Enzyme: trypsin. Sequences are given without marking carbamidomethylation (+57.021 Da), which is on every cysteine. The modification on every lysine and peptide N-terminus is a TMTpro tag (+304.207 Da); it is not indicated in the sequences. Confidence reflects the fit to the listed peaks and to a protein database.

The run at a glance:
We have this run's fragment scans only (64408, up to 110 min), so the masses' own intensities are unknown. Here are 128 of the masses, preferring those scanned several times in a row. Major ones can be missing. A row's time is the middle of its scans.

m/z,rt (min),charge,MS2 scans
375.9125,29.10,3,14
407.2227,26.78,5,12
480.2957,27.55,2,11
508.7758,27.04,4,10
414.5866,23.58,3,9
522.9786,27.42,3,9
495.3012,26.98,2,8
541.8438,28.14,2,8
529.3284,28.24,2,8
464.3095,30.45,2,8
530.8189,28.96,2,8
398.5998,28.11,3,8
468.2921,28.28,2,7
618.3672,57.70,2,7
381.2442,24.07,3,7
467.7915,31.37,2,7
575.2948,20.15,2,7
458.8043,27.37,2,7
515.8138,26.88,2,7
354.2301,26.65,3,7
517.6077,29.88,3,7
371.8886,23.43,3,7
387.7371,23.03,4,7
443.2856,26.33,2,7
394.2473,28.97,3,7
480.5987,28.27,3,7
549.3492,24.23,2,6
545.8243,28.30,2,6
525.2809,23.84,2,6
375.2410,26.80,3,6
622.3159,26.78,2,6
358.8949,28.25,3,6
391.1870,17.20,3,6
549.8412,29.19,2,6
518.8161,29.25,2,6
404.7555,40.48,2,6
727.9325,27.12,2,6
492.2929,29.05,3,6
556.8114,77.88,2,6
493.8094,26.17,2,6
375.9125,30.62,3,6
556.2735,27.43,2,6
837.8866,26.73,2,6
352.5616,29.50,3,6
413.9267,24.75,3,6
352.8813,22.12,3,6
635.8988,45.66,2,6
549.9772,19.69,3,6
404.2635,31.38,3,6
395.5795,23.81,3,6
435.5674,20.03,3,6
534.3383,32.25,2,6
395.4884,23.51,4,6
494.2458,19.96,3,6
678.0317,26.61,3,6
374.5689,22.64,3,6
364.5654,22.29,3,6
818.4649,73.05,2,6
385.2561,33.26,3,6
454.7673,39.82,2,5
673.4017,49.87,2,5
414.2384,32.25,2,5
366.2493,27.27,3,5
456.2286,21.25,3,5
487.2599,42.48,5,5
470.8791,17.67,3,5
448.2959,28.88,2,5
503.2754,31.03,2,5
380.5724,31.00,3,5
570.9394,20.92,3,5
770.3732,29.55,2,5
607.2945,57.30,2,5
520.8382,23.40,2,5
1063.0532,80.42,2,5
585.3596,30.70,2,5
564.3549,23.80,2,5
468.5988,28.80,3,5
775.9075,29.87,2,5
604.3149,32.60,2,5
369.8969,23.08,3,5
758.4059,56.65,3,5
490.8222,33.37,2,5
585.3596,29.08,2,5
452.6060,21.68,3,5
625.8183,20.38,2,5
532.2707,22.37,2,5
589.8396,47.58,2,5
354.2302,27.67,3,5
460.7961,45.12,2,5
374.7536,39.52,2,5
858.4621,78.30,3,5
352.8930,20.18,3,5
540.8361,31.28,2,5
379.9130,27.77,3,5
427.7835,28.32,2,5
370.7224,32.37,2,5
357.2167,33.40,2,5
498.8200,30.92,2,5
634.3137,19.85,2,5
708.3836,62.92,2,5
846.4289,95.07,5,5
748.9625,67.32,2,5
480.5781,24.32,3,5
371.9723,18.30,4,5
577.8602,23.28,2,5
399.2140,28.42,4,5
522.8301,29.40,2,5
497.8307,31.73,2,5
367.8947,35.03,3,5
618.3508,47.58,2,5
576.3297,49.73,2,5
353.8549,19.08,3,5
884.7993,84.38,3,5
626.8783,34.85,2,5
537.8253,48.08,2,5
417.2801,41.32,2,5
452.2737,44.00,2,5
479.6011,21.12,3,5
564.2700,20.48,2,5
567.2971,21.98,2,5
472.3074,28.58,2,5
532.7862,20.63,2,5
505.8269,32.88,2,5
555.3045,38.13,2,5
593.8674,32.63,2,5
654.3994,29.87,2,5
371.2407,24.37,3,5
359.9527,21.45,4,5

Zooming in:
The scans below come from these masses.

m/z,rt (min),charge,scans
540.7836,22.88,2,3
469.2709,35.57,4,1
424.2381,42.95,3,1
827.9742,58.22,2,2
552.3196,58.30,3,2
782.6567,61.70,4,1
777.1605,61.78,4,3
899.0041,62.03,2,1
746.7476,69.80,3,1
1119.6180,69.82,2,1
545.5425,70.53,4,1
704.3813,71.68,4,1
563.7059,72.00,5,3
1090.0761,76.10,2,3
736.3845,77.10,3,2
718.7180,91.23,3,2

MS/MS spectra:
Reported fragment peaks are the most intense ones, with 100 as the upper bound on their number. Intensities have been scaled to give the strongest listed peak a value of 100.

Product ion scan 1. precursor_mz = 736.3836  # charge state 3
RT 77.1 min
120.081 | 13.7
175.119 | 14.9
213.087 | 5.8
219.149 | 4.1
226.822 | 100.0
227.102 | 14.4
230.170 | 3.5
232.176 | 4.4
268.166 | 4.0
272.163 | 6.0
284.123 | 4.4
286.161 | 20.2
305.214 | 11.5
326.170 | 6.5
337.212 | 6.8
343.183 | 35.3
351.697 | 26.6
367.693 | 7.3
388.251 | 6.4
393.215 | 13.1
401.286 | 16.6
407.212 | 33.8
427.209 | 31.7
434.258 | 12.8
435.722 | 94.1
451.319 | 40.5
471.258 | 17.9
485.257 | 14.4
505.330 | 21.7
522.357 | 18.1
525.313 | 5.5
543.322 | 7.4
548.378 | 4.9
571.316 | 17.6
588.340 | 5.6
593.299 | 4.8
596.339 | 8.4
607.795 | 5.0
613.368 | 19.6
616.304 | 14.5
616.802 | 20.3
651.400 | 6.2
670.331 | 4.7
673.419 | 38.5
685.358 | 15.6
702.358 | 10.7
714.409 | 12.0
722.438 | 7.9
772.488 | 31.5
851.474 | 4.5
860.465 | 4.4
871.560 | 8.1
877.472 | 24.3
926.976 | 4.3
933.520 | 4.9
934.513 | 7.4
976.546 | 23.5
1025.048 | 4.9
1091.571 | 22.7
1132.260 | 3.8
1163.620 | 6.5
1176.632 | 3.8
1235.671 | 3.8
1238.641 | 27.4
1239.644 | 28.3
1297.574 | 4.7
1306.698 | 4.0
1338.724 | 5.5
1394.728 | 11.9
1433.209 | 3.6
Labelled peaks:
| m/z | ion |
|---|---|
| 175.119 | y1 |
| 401.286 | y3 |
| 613.368 | y5 |
| 714.409 | y6 |
| 877.472 | y7 |
| 976.546 | y8 |
| 1091.571 | y9 |
| 1238.641 | y10 |
| 1394.728 | y12 |
| 434.258 | b1 |
| 571.316 | b2 |
| 286.161 | b2^2 |
| 685.358 | b3 |
| 343.183 | b3^2 |
| 407.212 | b4^2 |
| 435.722 | b5^2 |
| 485.257 | b6^2 |
| 616.304 | b8^2 |
| 596.339 | y5-NH3 |
| 427.209 | b5-NH3^2 |
| 607.795 | b8-NH3^2 |
| 543.322 | a2 |
| 213.087 | int(PD) |
| 326.170 | int(PDI) |
| 120.081 | imm. F |
| 305.214 | whole tag |
| 616.802 | b8^2+i |
| 1239.644 | y10+i |
Best candidate: T[Formyl]HNQGVFDVYTPDILR
Est. probability: 85%

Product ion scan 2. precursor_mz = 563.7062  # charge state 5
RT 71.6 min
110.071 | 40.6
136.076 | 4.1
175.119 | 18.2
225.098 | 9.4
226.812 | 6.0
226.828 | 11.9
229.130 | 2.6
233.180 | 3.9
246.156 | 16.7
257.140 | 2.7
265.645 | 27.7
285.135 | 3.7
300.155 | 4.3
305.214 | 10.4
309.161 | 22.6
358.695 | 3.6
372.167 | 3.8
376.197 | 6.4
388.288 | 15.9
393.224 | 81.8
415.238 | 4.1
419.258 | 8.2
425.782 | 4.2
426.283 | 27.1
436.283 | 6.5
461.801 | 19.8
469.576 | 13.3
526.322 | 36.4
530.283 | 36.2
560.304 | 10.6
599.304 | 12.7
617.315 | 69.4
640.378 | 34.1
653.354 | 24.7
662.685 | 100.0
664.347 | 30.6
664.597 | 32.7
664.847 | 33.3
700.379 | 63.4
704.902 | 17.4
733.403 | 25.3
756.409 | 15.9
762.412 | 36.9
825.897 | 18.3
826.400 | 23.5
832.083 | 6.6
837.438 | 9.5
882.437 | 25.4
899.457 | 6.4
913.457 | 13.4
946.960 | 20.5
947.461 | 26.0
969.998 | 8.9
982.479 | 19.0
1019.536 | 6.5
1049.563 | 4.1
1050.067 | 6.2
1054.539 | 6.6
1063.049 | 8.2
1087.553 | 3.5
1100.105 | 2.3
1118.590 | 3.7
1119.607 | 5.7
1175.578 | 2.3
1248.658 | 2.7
Labelled peaks:
| m/z | ion |
|---|---|
| 175.119 | y1 |
| 246.156 | y2 |
| 393.224 | y3 |
| 530.283 | y4 |
| 265.645 | y4^2 |
| 617.315 | y5 |
| 309.161 | y5^2 |
| 358.695 | y6^2 |
| 415.238 | y7^2 |
| 1087.553 | y9 |
| 469.576 | y11^3 |
| 825.897 | y13^2 |
| 882.437 | y14^2 |
| 946.960 | y15^2 |
| 982.479 | y16^2 |
| 419.258 | b1 |
| 426.283 | b2^2 |
| 461.801 | b3^2 |
| 526.322 | b4^2 |
| 640.378 | b6^2 |
| 704.902 | b7^2 |
| 662.685 | b11^3 |
| 1050.067 | b12^2 |
| 700.379 | b12^3 |
| 733.403 | b13^3 |
| 762.412 | b14^3 |
| 229.130 | y2-NH3 |
| 376.197 | y3-NH3 |
| 599.304 | y5-H2O |
| 300.155 | y5-H2O^2 |
| 560.304 | precursor-NH3^5 |
| 225.098 | int(SH) |
| 257.140 | int(HF-CO) |
| 285.135 | int(HF) |
| 372.167 | int(SHF) |
| 110.071 | imm. H |
| 136.076 | imm. Y |
| 305.214 | whole tag |
| 826.400 | y13^2+i |
| 947.461 | y15^2+i |
Best candidate: NKAELDEYREELVSHFAR
Est. probability: 99%

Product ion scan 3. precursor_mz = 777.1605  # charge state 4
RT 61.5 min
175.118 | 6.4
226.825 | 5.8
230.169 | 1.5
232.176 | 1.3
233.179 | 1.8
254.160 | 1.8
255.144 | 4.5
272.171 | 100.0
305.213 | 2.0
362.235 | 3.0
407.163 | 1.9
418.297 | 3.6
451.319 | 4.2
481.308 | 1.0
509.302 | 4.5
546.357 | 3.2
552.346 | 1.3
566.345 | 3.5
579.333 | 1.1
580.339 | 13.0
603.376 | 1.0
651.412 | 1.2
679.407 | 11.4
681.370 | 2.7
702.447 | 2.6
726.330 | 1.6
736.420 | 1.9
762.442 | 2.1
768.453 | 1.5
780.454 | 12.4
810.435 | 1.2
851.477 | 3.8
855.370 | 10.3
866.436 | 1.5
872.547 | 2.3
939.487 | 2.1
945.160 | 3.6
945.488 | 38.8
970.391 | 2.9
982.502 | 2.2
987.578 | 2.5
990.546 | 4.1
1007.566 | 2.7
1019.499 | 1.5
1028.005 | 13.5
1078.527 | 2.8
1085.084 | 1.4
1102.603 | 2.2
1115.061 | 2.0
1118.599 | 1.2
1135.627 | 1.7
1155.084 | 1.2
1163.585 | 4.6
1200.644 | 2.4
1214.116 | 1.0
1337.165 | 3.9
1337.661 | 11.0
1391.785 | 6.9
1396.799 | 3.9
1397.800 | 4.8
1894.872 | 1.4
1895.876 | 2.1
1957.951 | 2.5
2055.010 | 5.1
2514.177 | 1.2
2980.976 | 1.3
Labelled peaks:
| m/z | ion |
|---|---|
| 175.118 | y1 |
| 272.171 | y2 |
| 1115.061 | y16^2 |
| 1163.585 | y17^2 |
| 1214.116 | y18^2 |
| 362.235 | b1 |
| 509.302 | b2 |
| 580.339 | b3 |
| 679.407 | b4 |
| 780.454 | b5 |
| 990.546 | b13^2 |
| 254.160 | y2-H2O |
| 255.144 | y2-NH3 |
| 762.442 | b5-H2O |
| 481.308 | a2 |
| 552.346 | a3 |
| 651.412 | a4 |
| 407.163 | int(PGHD) |
| 305.213 | whole tag |
Best candidate: GFAVTPPELTKDDERYPGHDPR
Est. probability: 90%

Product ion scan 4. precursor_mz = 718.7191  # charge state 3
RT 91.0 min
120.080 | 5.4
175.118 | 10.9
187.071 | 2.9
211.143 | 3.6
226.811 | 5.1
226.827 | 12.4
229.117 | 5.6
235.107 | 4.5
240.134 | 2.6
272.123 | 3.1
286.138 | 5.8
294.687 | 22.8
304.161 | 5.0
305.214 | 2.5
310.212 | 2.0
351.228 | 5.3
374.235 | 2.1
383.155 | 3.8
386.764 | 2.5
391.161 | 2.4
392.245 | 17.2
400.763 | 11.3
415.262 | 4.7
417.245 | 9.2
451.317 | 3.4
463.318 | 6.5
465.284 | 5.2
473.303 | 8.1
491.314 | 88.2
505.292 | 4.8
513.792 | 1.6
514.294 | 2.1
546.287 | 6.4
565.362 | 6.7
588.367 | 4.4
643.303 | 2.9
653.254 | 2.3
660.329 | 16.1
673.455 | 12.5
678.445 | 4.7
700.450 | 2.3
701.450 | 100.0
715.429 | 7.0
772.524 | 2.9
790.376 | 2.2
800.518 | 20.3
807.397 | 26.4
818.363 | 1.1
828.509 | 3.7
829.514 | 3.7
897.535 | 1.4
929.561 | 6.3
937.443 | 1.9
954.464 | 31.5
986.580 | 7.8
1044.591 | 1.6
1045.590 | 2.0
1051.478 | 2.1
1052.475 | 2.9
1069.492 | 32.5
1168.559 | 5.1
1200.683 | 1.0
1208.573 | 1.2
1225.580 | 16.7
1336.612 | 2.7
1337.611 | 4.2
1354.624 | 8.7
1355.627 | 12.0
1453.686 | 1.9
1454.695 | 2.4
Labelled peaks:
| m/z | ion |
|---|---|
| 175.118 | y1 |
| 304.161 | y2 |
| 417.245 | y3 |
| 546.287 | y4 |
| 660.329 | y5 |
| 807.397 | y6 |
| 954.464 | y7 |
| 1069.492 | y8 |
| 1168.559 | y9 |
| 1225.580 | y10 |
| 1354.624 | y11 |
| 1453.686 | y12 |
| 392.245 | b1 |
| 491.314 | b2 |
| 588.367 | b3 |
| 701.450 | b4 |
| 800.518 | b5 |
| 929.561 | b6 |
| 986.580 | b7 |
| 1200.683 | b9 |
| 643.303 | y5-NH3 |
| 790.376 | y6-NH3 |
| 937.443 | y7-NH3 |
| 1051.478 | y8-H2O |
| 1052.475 | y8-NH3 |
| 1336.612 | y11-H2O |
| 473.303 | b2-H2O |
| 463.318 | a2 |
| 673.455 | a4 |
| 772.524 | a5 |
| 187.071 | int(EG) |
| 211.143 | int(PL) |
| 229.117 | int(VE) |
| 272.123 | int(GVD) |
| 286.138 | int(VEG) |
| 310.212 | int(VPL) |
| 391.161 | int(FNE) |
| 120.080 | imm. F |
| 305.214 | whole tag |
| 1337.611 | y11-H2O+i |
| 1355.627 | y11+i |
| 1454.695 | y12+i |
Best candidate: SVPLVEGVDFFNELER
Est. probability: 99%
Another precursor seems to contribute: AEPLISEMEAVINK (3+, m/z 718.08): y1 451.317, b2 505.292, y2 565.362, y3 678.445, b4 715.429, b5 828.509, b7 1044.591

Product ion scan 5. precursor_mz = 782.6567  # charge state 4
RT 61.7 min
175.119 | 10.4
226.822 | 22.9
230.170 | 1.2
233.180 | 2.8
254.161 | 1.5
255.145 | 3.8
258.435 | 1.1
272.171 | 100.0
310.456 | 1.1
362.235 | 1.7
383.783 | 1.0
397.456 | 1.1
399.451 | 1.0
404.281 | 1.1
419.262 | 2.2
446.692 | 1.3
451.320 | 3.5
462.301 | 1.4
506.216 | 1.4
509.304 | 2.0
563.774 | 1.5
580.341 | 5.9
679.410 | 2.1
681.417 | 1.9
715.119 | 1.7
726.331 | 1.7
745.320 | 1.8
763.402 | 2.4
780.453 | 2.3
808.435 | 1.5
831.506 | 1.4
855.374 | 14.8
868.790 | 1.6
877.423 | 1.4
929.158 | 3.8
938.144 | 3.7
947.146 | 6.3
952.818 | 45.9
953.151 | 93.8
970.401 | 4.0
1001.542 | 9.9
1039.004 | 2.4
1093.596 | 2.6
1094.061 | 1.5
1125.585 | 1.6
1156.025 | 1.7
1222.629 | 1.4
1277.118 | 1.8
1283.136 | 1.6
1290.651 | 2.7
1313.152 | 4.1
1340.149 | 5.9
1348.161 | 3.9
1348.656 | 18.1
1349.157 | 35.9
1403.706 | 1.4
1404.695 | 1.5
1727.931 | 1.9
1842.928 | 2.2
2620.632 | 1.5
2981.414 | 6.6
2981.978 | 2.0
Labelled peaks:
| m/z | ion |
|---|---|
| 175.119 | y1 |
| 272.171 | y2 |
| 563.774 | y9^2 |
| 362.235 | b1 |
| 509.304 | b2 |
| 580.341 | b3 |
| 679.410 | b4 |
| 780.453 | b5 |
| 1125.585 | b8 |
| 1001.542 | b13^2 |
| 868.790 | b18^3 |
| 952.818 | b20^3 |
| 254.161 | y2-H2O |
| 255.145 | y2-NH3 |
| 953.151 | b20^3+i |
Best candidate: GFAVTPPELTKDDERYPGHDPR plus a sodium ion in place of a proton (+21.982 Da), site not determined
Est. probability: 40%

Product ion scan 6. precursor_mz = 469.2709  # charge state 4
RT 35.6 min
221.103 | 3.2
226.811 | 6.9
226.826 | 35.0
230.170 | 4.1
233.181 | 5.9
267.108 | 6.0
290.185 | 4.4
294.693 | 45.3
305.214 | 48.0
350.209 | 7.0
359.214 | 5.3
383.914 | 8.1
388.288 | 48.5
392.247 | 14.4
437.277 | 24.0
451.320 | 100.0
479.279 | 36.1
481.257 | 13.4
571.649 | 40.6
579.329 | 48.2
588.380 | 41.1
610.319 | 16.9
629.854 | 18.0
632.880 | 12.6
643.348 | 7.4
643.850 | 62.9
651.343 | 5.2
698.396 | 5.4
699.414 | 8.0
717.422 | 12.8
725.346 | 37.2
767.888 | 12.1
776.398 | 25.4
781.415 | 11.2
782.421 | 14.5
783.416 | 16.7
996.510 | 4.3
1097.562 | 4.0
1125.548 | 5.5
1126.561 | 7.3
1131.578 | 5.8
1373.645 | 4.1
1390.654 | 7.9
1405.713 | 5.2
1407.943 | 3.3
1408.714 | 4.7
Labelled peaks:
| m/z | ion |
|---|---|
| 451.320 | y1 |
| 588.380 | y2 |
| 294.693 | y2^2 |
| 717.422 | y3 |
| 359.214 | y3^2 |
| 383.914 | y4^3 |
| 632.880 | y5^2 |
| 698.396 | y6^2 |
| 392.247 | b1 |
| 479.279 | b2 |
| 610.319 | b3 |
| 725.346 | b4 |
| 579.329 | b5^2 |
| 643.850 | b6^2 |
| 699.414 | y3-H2O |
| 350.209 | y3-H2O^2 |
| 267.108 | int(EH) |
| 305.214 | whole tag |
Best candidate: SSMDKEHK
Est. probability: 99%

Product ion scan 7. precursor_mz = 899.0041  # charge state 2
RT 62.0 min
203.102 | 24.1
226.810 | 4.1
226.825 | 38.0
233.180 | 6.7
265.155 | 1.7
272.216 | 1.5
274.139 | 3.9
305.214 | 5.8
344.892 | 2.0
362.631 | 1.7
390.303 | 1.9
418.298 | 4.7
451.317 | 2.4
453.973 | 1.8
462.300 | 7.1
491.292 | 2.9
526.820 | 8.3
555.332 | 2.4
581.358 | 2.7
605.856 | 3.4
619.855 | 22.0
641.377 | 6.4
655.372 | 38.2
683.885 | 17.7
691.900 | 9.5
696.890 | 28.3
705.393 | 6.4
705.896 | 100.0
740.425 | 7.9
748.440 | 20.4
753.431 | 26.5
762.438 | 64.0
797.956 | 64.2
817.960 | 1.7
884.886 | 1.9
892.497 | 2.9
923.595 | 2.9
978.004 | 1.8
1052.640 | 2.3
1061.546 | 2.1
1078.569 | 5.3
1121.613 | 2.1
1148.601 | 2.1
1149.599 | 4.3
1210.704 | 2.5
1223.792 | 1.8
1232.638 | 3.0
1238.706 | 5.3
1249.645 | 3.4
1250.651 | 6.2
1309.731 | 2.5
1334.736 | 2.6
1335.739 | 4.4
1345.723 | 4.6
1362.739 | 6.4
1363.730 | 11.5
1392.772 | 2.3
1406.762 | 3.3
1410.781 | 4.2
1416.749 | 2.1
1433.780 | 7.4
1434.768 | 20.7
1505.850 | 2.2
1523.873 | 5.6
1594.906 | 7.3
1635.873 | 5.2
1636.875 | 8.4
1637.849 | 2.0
Labelled peaks:
| m/z | ion |
|---|---|
| 203.102 | y2 |
| 274.139 | y3 |
| 491.292 | b1 |
| 923.595 | b2 |
| 1052.640 | b3 |
| 1238.706 | b5 |
| 619.855 | b5^2 |
| 1309.731 | b6 |
| 655.372 | b6^2 |
| 1410.781 | b7 |
| 705.896 | b7^2 |
| 1523.873 | b8 |
| 762.438 | b8^2 |
| 1594.906 | b9 |
| 797.956 | b9^2 |
| 1392.772 | b7-H2O |
| 696.890 | b7-H2O^2 |
| 1505.850 | b8-H2O |
| 753.431 | b8-H2O^2 |
| 1210.704 | a5 |
| 305.214 | whole tag |
Best candidate: WKEGEATLAPS
Est. probability: 99%

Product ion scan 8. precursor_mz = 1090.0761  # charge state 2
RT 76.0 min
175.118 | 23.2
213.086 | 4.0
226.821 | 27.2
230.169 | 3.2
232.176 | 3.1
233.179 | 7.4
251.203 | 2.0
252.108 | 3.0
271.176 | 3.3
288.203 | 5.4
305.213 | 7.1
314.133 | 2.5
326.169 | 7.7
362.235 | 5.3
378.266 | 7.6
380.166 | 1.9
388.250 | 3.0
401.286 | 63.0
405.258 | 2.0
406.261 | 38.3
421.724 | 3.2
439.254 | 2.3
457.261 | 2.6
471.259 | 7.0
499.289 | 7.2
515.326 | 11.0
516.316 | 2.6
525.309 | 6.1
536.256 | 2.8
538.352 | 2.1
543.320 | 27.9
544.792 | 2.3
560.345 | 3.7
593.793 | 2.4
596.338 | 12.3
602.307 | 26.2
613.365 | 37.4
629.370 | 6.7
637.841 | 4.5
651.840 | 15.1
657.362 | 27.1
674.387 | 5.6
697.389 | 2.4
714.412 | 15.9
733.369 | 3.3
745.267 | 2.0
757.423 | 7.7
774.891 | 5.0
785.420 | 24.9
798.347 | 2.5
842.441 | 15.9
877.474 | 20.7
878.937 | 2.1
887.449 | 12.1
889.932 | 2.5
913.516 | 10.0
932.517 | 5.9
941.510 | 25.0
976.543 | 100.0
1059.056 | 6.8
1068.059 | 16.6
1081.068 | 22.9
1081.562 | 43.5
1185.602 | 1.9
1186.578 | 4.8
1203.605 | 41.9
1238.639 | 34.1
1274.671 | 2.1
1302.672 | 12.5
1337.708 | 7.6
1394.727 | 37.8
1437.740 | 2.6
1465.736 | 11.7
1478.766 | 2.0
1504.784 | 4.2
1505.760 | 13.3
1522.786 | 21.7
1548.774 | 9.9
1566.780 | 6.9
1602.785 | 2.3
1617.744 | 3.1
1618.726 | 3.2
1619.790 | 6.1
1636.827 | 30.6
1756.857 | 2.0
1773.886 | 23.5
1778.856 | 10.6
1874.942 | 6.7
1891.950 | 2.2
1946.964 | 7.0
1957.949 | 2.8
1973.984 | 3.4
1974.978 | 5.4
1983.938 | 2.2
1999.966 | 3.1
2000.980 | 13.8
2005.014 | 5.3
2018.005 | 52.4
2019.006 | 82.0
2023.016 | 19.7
Against scan 1, this peptide measures about 27.99 Da lighter. Recurring here: that scan's y1, y3, y5, y6, y7, y8, y10 and y12. Moved by the same mass, divided by the ion's charge: that scan's b1 to 406.261, b2 to 543.320, b3 to 657.362, b8^2 to 602.307.
Labelled peaks:
| m/z | ion |
|---|---|
| 175.118 | y1 |
| 288.203 | y2 |
| 401.286 | y3 |
| 516.316 | y4 |
| 613.365 | y5 |
| 714.412 | y6 |
| 877.474 | y7 |
| 976.543 | y8 |
| 1238.639 | y10 |
| 1337.708 | y11 |
| 1394.727 | y12 |
| 1522.786 | y13 |
| 1636.827 | y14 |
| 1773.886 | y15 |
| 887.449 | y15^2 |
| 406.261 | b1 |
| 543.320 | b2 |
| 657.362 | b3 |
| 785.420 | b4 |
| 842.441 | b5 |
| 941.510 | b6 |
| 1203.605 | b8 |
| 602.307 | b8^2 |
| 1302.672 | b9 |
| 651.840 | b9^2 |
| 1465.736 | b10 |
| 733.369 | b10^2 |
| 1566.780 | b11 |
| 1778.856 | b13 |
| 889.932 | b13^2 |
| 1891.950 | b14 |
| 2005.014 | b15 |
| 271.176 | y2-NH3 |
| 499.289 | y4-NH3 |
| 596.338 | y5-NH3 |
| 697.389 | y6-NH3 |
| 1504.784 | y13-H2O |
| 1505.760 | y13-NH3 |
| 1619.790 | y14-NH3 |
| 1756.857 | y15-NH3 |
| 878.937 | y15-NH3^2 |
| 525.309 | b2-H2O |
| 1185.602 | b8-H2O |
| 1186.578 | b8-NH3 |
| 593.793 | b8-NH3^2 |
| 1548.774 | b11-H2O |
| 774.891 | b11-H2O^2 |
| 378.266 | a1 |
| 515.326 | a2 |
| 629.370 | a3 |
| 757.423 | a4 |
| 913.516 | a6 |
| 1274.671 | a9 |
| 1437.740 | a10 |
| 1081.068 | precursor-H2O^2 |
| 1081.562 | precursor-NH3^2 |
| 213.086 | int(PD) |
| 252.108 | int(HN) |
| 314.133 | int(TPD) |
| 326.169 | int(PDI) |
| 380.166 | int(HNQ) |
| 439.254 | int(PDIL) |
| 305.213 | whole tag |
Best candidate: THNQGVFDVYTPDILR
Est. probability: 99%

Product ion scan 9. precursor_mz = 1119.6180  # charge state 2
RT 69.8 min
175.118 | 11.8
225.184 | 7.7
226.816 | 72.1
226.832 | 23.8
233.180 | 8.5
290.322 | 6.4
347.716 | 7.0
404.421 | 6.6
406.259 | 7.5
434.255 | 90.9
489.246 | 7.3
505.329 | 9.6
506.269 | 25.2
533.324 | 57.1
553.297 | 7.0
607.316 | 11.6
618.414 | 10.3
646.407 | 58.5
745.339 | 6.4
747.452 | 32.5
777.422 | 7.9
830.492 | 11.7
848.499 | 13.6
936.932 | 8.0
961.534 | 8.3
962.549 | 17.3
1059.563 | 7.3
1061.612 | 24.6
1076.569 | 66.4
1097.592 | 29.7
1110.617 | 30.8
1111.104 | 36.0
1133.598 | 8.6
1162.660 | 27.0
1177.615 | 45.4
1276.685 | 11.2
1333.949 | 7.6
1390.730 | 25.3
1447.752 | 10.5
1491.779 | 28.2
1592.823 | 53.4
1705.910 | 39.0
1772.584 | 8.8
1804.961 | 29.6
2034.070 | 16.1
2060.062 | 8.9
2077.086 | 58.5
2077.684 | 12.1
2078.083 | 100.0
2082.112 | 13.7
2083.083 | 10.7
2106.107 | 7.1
Labelled peaks:
| m/z | ion |
|---|---|
| 175.118 | y1 |
| 506.269 | y4 |
| 607.316 | y5 |
| 777.422 | y7 |
| 1076.569 | y10 |
| 1177.615 | y11 |
| 1276.685 | y12 |
| 1390.730 | y13 |
| 1491.779 | y14 |
| 1592.823 | y15 |
| 1705.910 | y16 |
| 1804.961 | y17 |
| 434.255 | b1 |
| 533.324 | b2 |
| 646.407 | b3 |
| 747.452 | b4 |
| 848.499 | b5 |
| 962.549 | b6 |
| 1061.612 | b7 |
| 1162.660 | b8 |
| 489.246 | y4-NH3 |
| 830.492 | b5-H2O |
| 406.259 | a1 |
| 505.329 | a2 |
| 618.414 | a3 |
| 1110.617 | precursor-H2O^2 |
| 1111.104 | precursor-NH3^2 |
Best candidate: EVLTTNVTPTTGLTPYAR
Est. probability: 99%

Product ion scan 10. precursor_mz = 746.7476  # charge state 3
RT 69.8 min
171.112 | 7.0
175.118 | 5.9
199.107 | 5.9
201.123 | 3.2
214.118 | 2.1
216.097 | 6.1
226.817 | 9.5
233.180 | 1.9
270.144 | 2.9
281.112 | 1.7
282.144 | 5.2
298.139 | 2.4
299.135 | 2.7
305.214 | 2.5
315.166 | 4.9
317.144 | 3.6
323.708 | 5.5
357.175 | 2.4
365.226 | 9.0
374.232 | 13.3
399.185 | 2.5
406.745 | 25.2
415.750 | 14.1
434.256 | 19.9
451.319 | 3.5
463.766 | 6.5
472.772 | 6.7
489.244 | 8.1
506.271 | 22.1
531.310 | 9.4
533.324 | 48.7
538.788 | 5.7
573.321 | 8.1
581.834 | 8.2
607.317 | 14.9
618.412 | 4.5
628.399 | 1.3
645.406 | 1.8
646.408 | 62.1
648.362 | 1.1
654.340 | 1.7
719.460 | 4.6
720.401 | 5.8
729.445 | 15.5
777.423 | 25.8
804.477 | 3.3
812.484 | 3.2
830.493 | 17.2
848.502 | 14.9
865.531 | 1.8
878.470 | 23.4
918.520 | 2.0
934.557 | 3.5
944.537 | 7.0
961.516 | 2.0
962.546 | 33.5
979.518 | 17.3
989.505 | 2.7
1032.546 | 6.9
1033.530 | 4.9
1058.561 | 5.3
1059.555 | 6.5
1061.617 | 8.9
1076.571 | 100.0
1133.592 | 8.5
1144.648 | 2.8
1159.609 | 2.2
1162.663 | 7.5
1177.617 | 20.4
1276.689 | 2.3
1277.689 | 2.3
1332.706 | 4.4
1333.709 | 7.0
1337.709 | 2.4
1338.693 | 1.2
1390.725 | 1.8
Same neutral mass as scan 9, at another charge and at about the same time. Shared peaks include scan 9's y1, y4, y5, y7, y10, y11, y12 and y13.
Labelled peaks:
| m/z | ion |
|---|---|
| 175.118 | y1 |
| 506.271 | y4 |
| 607.317 | y5 |
| 720.401 | y6 |
| 777.423 | y7 |
| 878.470 | y8 |
| 979.518 | y9 |
| 1076.571 | y10 |
| 538.788 | y10^2 |
| 1177.617 | y11 |
| 1276.689 | y12 |
| 1390.725 | y13 |
| 434.256 | b1 |
| 533.324 | b2 |
| 646.408 | b3 |
| 848.502 | b5 |
| 962.546 | b6 |
| 1061.617 | b7 |
| 1162.663 | b8 |
| 489.244 | y4-NH3 |
| 961.516 | y9-H2O |
| 1058.561 | y10-H2O |
| 1159.609 | y11-H2O |
| 628.399 | b3-H2O |
| 729.445 | b4-H2O |
| 830.493 | b5-H2O |
| 944.537 | b6-H2O |
| 1144.648 | b8-H2O |
| 618.412 | a3 |
| 934.557 | a6 |
| 171.112 | int(GL) |
| 199.107 | int(TP) |
| 201.123 | int(VT) |
| 214.118 | int(NV) |
| 216.097 | int(TN) |
| 299.135 | int(TTN-H2O) |
| 315.166 | int(TNV) |
| 317.144 | int(TTN) |
| 357.175 | int(PTTG) |
| 305.214 | whole tag |
| 1059.555 | y10-H2O+i |
| 1277.689 | y12+i |
Best candidate: EVLTTNVTPTTGLTPYAR
Est. probability: 99%

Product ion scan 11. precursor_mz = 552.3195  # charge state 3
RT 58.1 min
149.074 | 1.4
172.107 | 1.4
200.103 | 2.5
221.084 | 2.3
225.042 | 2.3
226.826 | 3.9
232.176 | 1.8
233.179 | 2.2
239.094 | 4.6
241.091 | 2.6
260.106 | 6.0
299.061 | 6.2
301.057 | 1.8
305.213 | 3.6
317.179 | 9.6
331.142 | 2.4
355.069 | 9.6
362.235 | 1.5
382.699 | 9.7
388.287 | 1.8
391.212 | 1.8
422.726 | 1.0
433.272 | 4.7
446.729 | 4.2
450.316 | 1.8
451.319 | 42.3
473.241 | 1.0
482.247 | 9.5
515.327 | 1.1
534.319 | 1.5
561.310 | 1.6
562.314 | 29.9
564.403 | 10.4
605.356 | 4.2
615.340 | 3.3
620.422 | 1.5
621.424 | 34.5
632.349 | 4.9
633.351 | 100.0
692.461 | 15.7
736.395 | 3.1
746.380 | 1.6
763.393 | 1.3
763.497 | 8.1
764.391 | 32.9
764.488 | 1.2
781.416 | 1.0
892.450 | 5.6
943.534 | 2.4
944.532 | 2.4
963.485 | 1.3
Labelled peaks:
| m/z | ion |
|---|---|
| 451.319 | y1 |
| 564.403 | y2 |
| 621.424 | y3 |
| 692.461 | y4 |
| 763.497 | y5 |
| 362.235 | b1 |
| 433.272 | b2 |
| 562.314 | b3 |
| 633.351 | b4 |
| 764.391 | b5 |
| 892.450 | b6 |
| 963.485 | b7 |
| 615.340 | b4-H2O |
| 746.380 | b5-H2O |
| 534.319 | a3 |
| 605.356 | a4 |
| 736.395 | a5 |
| 172.107 | int(QA-CO) |
| 200.103 | int(QA) |
| 260.106 | int(MQ) |
| 331.142 | int(AMQ) |
| 305.213 | whole tag |
Best candidate: GAEAMQAAGLK
Est. probability: 99%

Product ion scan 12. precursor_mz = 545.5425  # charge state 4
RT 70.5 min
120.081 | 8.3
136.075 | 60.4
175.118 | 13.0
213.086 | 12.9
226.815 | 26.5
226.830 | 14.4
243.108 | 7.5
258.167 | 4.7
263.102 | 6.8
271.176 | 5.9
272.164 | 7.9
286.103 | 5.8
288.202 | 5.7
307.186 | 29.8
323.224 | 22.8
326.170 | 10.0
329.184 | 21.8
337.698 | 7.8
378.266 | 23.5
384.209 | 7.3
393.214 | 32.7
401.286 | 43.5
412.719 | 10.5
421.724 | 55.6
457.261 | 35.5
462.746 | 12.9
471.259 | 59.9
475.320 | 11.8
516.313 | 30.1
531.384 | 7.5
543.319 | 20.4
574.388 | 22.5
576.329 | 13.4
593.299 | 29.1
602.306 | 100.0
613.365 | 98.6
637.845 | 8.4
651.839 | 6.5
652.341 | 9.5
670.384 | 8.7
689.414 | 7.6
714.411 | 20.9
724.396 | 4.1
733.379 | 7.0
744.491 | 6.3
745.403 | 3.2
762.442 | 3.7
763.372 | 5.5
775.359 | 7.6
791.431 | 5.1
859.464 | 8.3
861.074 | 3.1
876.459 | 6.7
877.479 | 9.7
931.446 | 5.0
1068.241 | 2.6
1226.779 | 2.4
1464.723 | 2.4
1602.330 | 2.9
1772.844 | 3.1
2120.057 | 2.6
Same neutral mass as scan 8, at another charge, but 5 min earlier. Shared peaks include that scan's b9^2, y1, y2, y3, y4, y5, y6 and y7.
Labelled peaks:
| m/z | ion |
|---|---|
| 175.118 | y1 |
| 288.202 | y2 |
| 401.286 | y3 |
| 516.313 | y4 |
| 613.365 | y5 |
| 307.186 | y5^2 |
| 714.411 | y6 |
| 877.479 | y7 |
| 543.319 | b2 |
| 272.164 | b2^2 |
| 329.184 | b3^2 |
| 393.214 | b4^2 |
| 421.724 | b5^2 |
| 471.259 | b6^2 |
| 602.306 | b8^2 |
| 651.839 | b9^2 |
| 271.176 | y2-NH3 |
| 859.464 | y7-H2O |
| 384.209 | b4-H2O^2 |
| 412.719 | b5-H2O^2 |
| 462.746 | b6-NH3^2 |
| 593.299 | b8-H2O^2 |
| 378.266 | a1 |
| 213.086 | int(PD) |
| 243.108 | int(NQ) |
| 263.102 | int(FD) |
| 326.170 | int(PDI) |
| 120.081 | imm. F |
| 136.075 | imm. Y |
| 652.341 | b9^2+i |
Best candidate: THNQGVFDVYTPDILR
Est. probability: 99%

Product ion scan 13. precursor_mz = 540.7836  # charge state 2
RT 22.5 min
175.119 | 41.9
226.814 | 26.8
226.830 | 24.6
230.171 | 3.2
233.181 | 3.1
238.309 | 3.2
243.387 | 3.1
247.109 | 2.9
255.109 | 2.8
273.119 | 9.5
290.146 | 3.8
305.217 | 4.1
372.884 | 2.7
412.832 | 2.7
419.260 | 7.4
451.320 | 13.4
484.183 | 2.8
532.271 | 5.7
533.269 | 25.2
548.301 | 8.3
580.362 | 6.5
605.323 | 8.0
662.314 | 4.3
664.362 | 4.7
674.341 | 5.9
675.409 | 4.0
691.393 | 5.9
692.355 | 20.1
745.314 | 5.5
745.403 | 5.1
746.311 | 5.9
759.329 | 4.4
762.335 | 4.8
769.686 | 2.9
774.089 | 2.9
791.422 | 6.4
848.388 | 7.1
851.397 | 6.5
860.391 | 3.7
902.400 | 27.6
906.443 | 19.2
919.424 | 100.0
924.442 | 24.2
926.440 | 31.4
Labelled peaks:
| m/z | ion |
|---|---|
| 175.119 | y1 |
| 290.146 | y2 |
| 533.269 | y5 |
| 662.314 | y6 |
| 419.260 | b1 |
| 548.301 | b2 |
| 605.323 | b3 |
| 692.355 | b4 |
| 791.422 | b5 |
| 906.443 | b6 |
| 273.119 | y2-NH3 |
| 674.341 | b4-H2O |
| 664.362 | a4 |
| 532.271 | precursor-NH3^2 |
| 305.217 | whole tag |
Best candidate: NEGSVDR
Est. probability: 99%

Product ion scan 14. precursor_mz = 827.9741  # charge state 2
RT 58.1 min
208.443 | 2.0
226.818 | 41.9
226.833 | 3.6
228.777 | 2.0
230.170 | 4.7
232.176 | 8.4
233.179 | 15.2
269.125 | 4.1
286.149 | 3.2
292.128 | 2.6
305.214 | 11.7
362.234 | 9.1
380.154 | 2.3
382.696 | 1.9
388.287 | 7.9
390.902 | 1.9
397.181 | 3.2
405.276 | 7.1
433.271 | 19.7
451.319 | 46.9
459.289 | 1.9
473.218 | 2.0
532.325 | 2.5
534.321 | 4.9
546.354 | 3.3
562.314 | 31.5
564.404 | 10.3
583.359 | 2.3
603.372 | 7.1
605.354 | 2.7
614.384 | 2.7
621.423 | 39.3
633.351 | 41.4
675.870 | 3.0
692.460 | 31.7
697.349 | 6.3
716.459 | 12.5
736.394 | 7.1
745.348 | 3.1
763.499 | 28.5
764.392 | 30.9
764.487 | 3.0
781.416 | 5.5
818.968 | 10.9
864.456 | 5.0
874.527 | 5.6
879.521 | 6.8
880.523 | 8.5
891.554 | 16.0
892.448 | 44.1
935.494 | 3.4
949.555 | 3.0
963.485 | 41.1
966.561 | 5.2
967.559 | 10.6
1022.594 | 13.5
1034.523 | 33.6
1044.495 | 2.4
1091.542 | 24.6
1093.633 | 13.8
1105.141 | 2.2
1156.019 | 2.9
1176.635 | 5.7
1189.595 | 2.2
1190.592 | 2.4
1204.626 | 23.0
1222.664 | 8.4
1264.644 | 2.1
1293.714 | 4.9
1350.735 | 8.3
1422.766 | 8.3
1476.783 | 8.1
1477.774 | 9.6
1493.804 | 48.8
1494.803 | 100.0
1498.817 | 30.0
The same neutral mass as scan 11, at another charge and at about the same time. Recurring here: that scan's b5, b6, b7, y1, y2, y3, y4 and y5.
Labelled peaks:
| m/z | ion |
|---|---|
| 451.319 | y1 |
| 564.404 | y2 |
| 621.423 | y3 |
| 692.460 | y4 |
| 763.499 | y5 |
| 891.554 | y6 |
| 1022.594 | y7 |
| 1093.633 | y8 |
| 1222.664 | y9 |
| 1293.714 | y10 |
| 362.234 | b1 |
| 433.271 | b2 |
| 562.314 | b3 |
| 633.351 | b4 |
| 764.392 | b5 |
| 892.448 | b6 |
| 963.485 | b7 |
| 1034.523 | b8 |
| 1091.542 | b9 |
| 1204.626 | b10 |
| 874.527 | y6-NH3 |
| 405.276 | a2 |
| 534.321 | a3 |
| 605.354 | a4 |
| 736.394 | a5 |
| 864.456 | a6 |
| 935.494 | a7 |
| 1176.635 | a10 |
| 818.968 | precursor-H2O^2 |
| 305.214 | whole tag |
Best candidate: GAEAMQAAGLK
Est. probability: 99%

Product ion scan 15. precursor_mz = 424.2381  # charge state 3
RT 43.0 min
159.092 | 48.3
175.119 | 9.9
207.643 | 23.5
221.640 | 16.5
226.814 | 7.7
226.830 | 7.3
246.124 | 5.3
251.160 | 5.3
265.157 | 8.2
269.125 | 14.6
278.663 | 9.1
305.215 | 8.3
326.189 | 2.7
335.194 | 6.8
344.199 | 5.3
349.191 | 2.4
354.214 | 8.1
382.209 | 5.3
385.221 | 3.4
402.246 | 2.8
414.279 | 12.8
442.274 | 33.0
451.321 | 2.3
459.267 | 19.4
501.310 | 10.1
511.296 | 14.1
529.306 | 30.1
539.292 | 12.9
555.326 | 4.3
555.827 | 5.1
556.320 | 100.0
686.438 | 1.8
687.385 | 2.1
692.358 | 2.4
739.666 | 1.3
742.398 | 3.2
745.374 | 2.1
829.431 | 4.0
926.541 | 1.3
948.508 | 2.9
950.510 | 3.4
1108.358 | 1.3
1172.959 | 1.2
Labelled peaks:
| m/z | ion |
|---|---|
| 175.119 | y1 |
| 402.246 | y3 |
| 459.267 | y4 |
| 556.320 | y5 |
| 278.663 | y5^2 |
| 742.398 | y6 |
| 829.431 | y7 |
| 442.274 | b1 |
| 221.640 | b1^2 |
| 529.306 | b2 |
| 265.157 | b2^2 |
| 385.221 | y3-NH3 |
| 539.292 | y5-NH3 |
| 511.296 | b2-H2O |
| 349.191 | b3-H2O^2 |
| 414.279 | a1 |
| 501.310 | a2 |
| 687.385 | a3 |
| 269.125 | int(PGN) |
| 382.209 | int(PGNI) |
| 159.092 | imm. W |
| 305.215 | whole tag |
Best candidate: HSWPGNIR
Est. probability: 99%

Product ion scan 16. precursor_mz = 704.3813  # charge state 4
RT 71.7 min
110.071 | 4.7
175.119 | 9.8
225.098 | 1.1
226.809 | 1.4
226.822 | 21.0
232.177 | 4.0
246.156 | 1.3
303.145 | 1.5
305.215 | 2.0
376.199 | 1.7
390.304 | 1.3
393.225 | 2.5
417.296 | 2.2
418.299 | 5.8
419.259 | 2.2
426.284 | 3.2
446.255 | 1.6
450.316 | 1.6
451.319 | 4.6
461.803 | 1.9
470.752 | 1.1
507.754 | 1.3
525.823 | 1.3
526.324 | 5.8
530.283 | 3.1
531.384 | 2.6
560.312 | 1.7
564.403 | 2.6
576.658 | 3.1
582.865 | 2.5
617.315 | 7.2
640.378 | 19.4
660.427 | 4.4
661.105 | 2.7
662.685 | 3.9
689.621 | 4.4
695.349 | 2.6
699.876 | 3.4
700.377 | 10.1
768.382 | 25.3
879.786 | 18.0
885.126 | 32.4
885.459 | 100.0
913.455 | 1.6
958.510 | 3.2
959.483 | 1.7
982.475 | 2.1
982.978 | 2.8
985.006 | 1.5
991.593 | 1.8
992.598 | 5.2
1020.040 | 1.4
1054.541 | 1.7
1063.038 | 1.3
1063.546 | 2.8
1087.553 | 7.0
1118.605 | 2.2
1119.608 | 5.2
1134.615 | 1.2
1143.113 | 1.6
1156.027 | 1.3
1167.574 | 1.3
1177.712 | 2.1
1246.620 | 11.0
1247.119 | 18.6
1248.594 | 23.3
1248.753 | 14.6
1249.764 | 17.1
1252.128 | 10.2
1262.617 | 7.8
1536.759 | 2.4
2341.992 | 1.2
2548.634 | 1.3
The same neutral mass as scan 2, at another charge and at about the same time. Shared peaks include scan 2's b12^3, y1, y2, y3, y4, y5, y9 and y16^2.
Labelled peaks:
| m/z | ion |
|---|---|
| 175.119 | y1 |
| 246.156 | y2 |
| 393.225 | y3 |
| 530.283 | y4 |
| 617.315 | y5 |
| 958.510 | y8 |
| 1087.553 | y9 |
| 768.382 | y12^2 |
| 982.475 | y16^2 |
| 419.259 | b1 |
| 426.284 | b2^2 |
| 461.803 | b3^2 |
| 526.324 | b4^2 |
| 582.865 | b5^2 |
| 640.378 | b6^2 |
| 576.658 | b9^3 |
| 662.685 | b11^3 |
| 700.377 | b12^3 |
| 1143.113 | b14^2 |
| 376.199 | y3-NH3 |
| 470.752 | y8-H2O^2 |
| 695.349 | y11-NH3^2 |
| 985.006 | b11-NH3^2 |
| 699.876 | precursor-H2O^4 |
| 110.071 | imm. H |
| 305.215 | whole tag |
| 982.978 | y16^2+i |
Best candidate: NKAELDEYREELVSHFAR
Est. probability: 99%

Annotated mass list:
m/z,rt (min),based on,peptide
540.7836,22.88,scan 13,NEGSVDR
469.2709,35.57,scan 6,SSMDKEHK
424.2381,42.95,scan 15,HSWPGNIR
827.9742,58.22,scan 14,GAEAMQAAGLK
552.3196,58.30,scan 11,GAEAMQAAGLK
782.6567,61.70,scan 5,"GFAVTPPELTKDDERYPGHDPR and a sodium ion in place of a proton (+21.982 Da), position not fixed by the fragments (only a guess)"
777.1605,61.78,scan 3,GFAVTPPELTKDDERYPGHDPR
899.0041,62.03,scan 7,WKEGEATLAPS
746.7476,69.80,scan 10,EVLTTNVTPTTGLTPYAR
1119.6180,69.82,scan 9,EVLTTNVTPTTGLTPYAR
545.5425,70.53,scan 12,THNQGVFDVYTPDILR
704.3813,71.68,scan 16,NKAELDEYREELVSHFAR
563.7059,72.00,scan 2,NKAELDEYREELVSHFAR
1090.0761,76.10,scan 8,THNQGVFDVYTPDILR
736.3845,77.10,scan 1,T[Formyl]HNQGVFDVYTPDILR
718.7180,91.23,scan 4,SVPLVEGVDFFNELER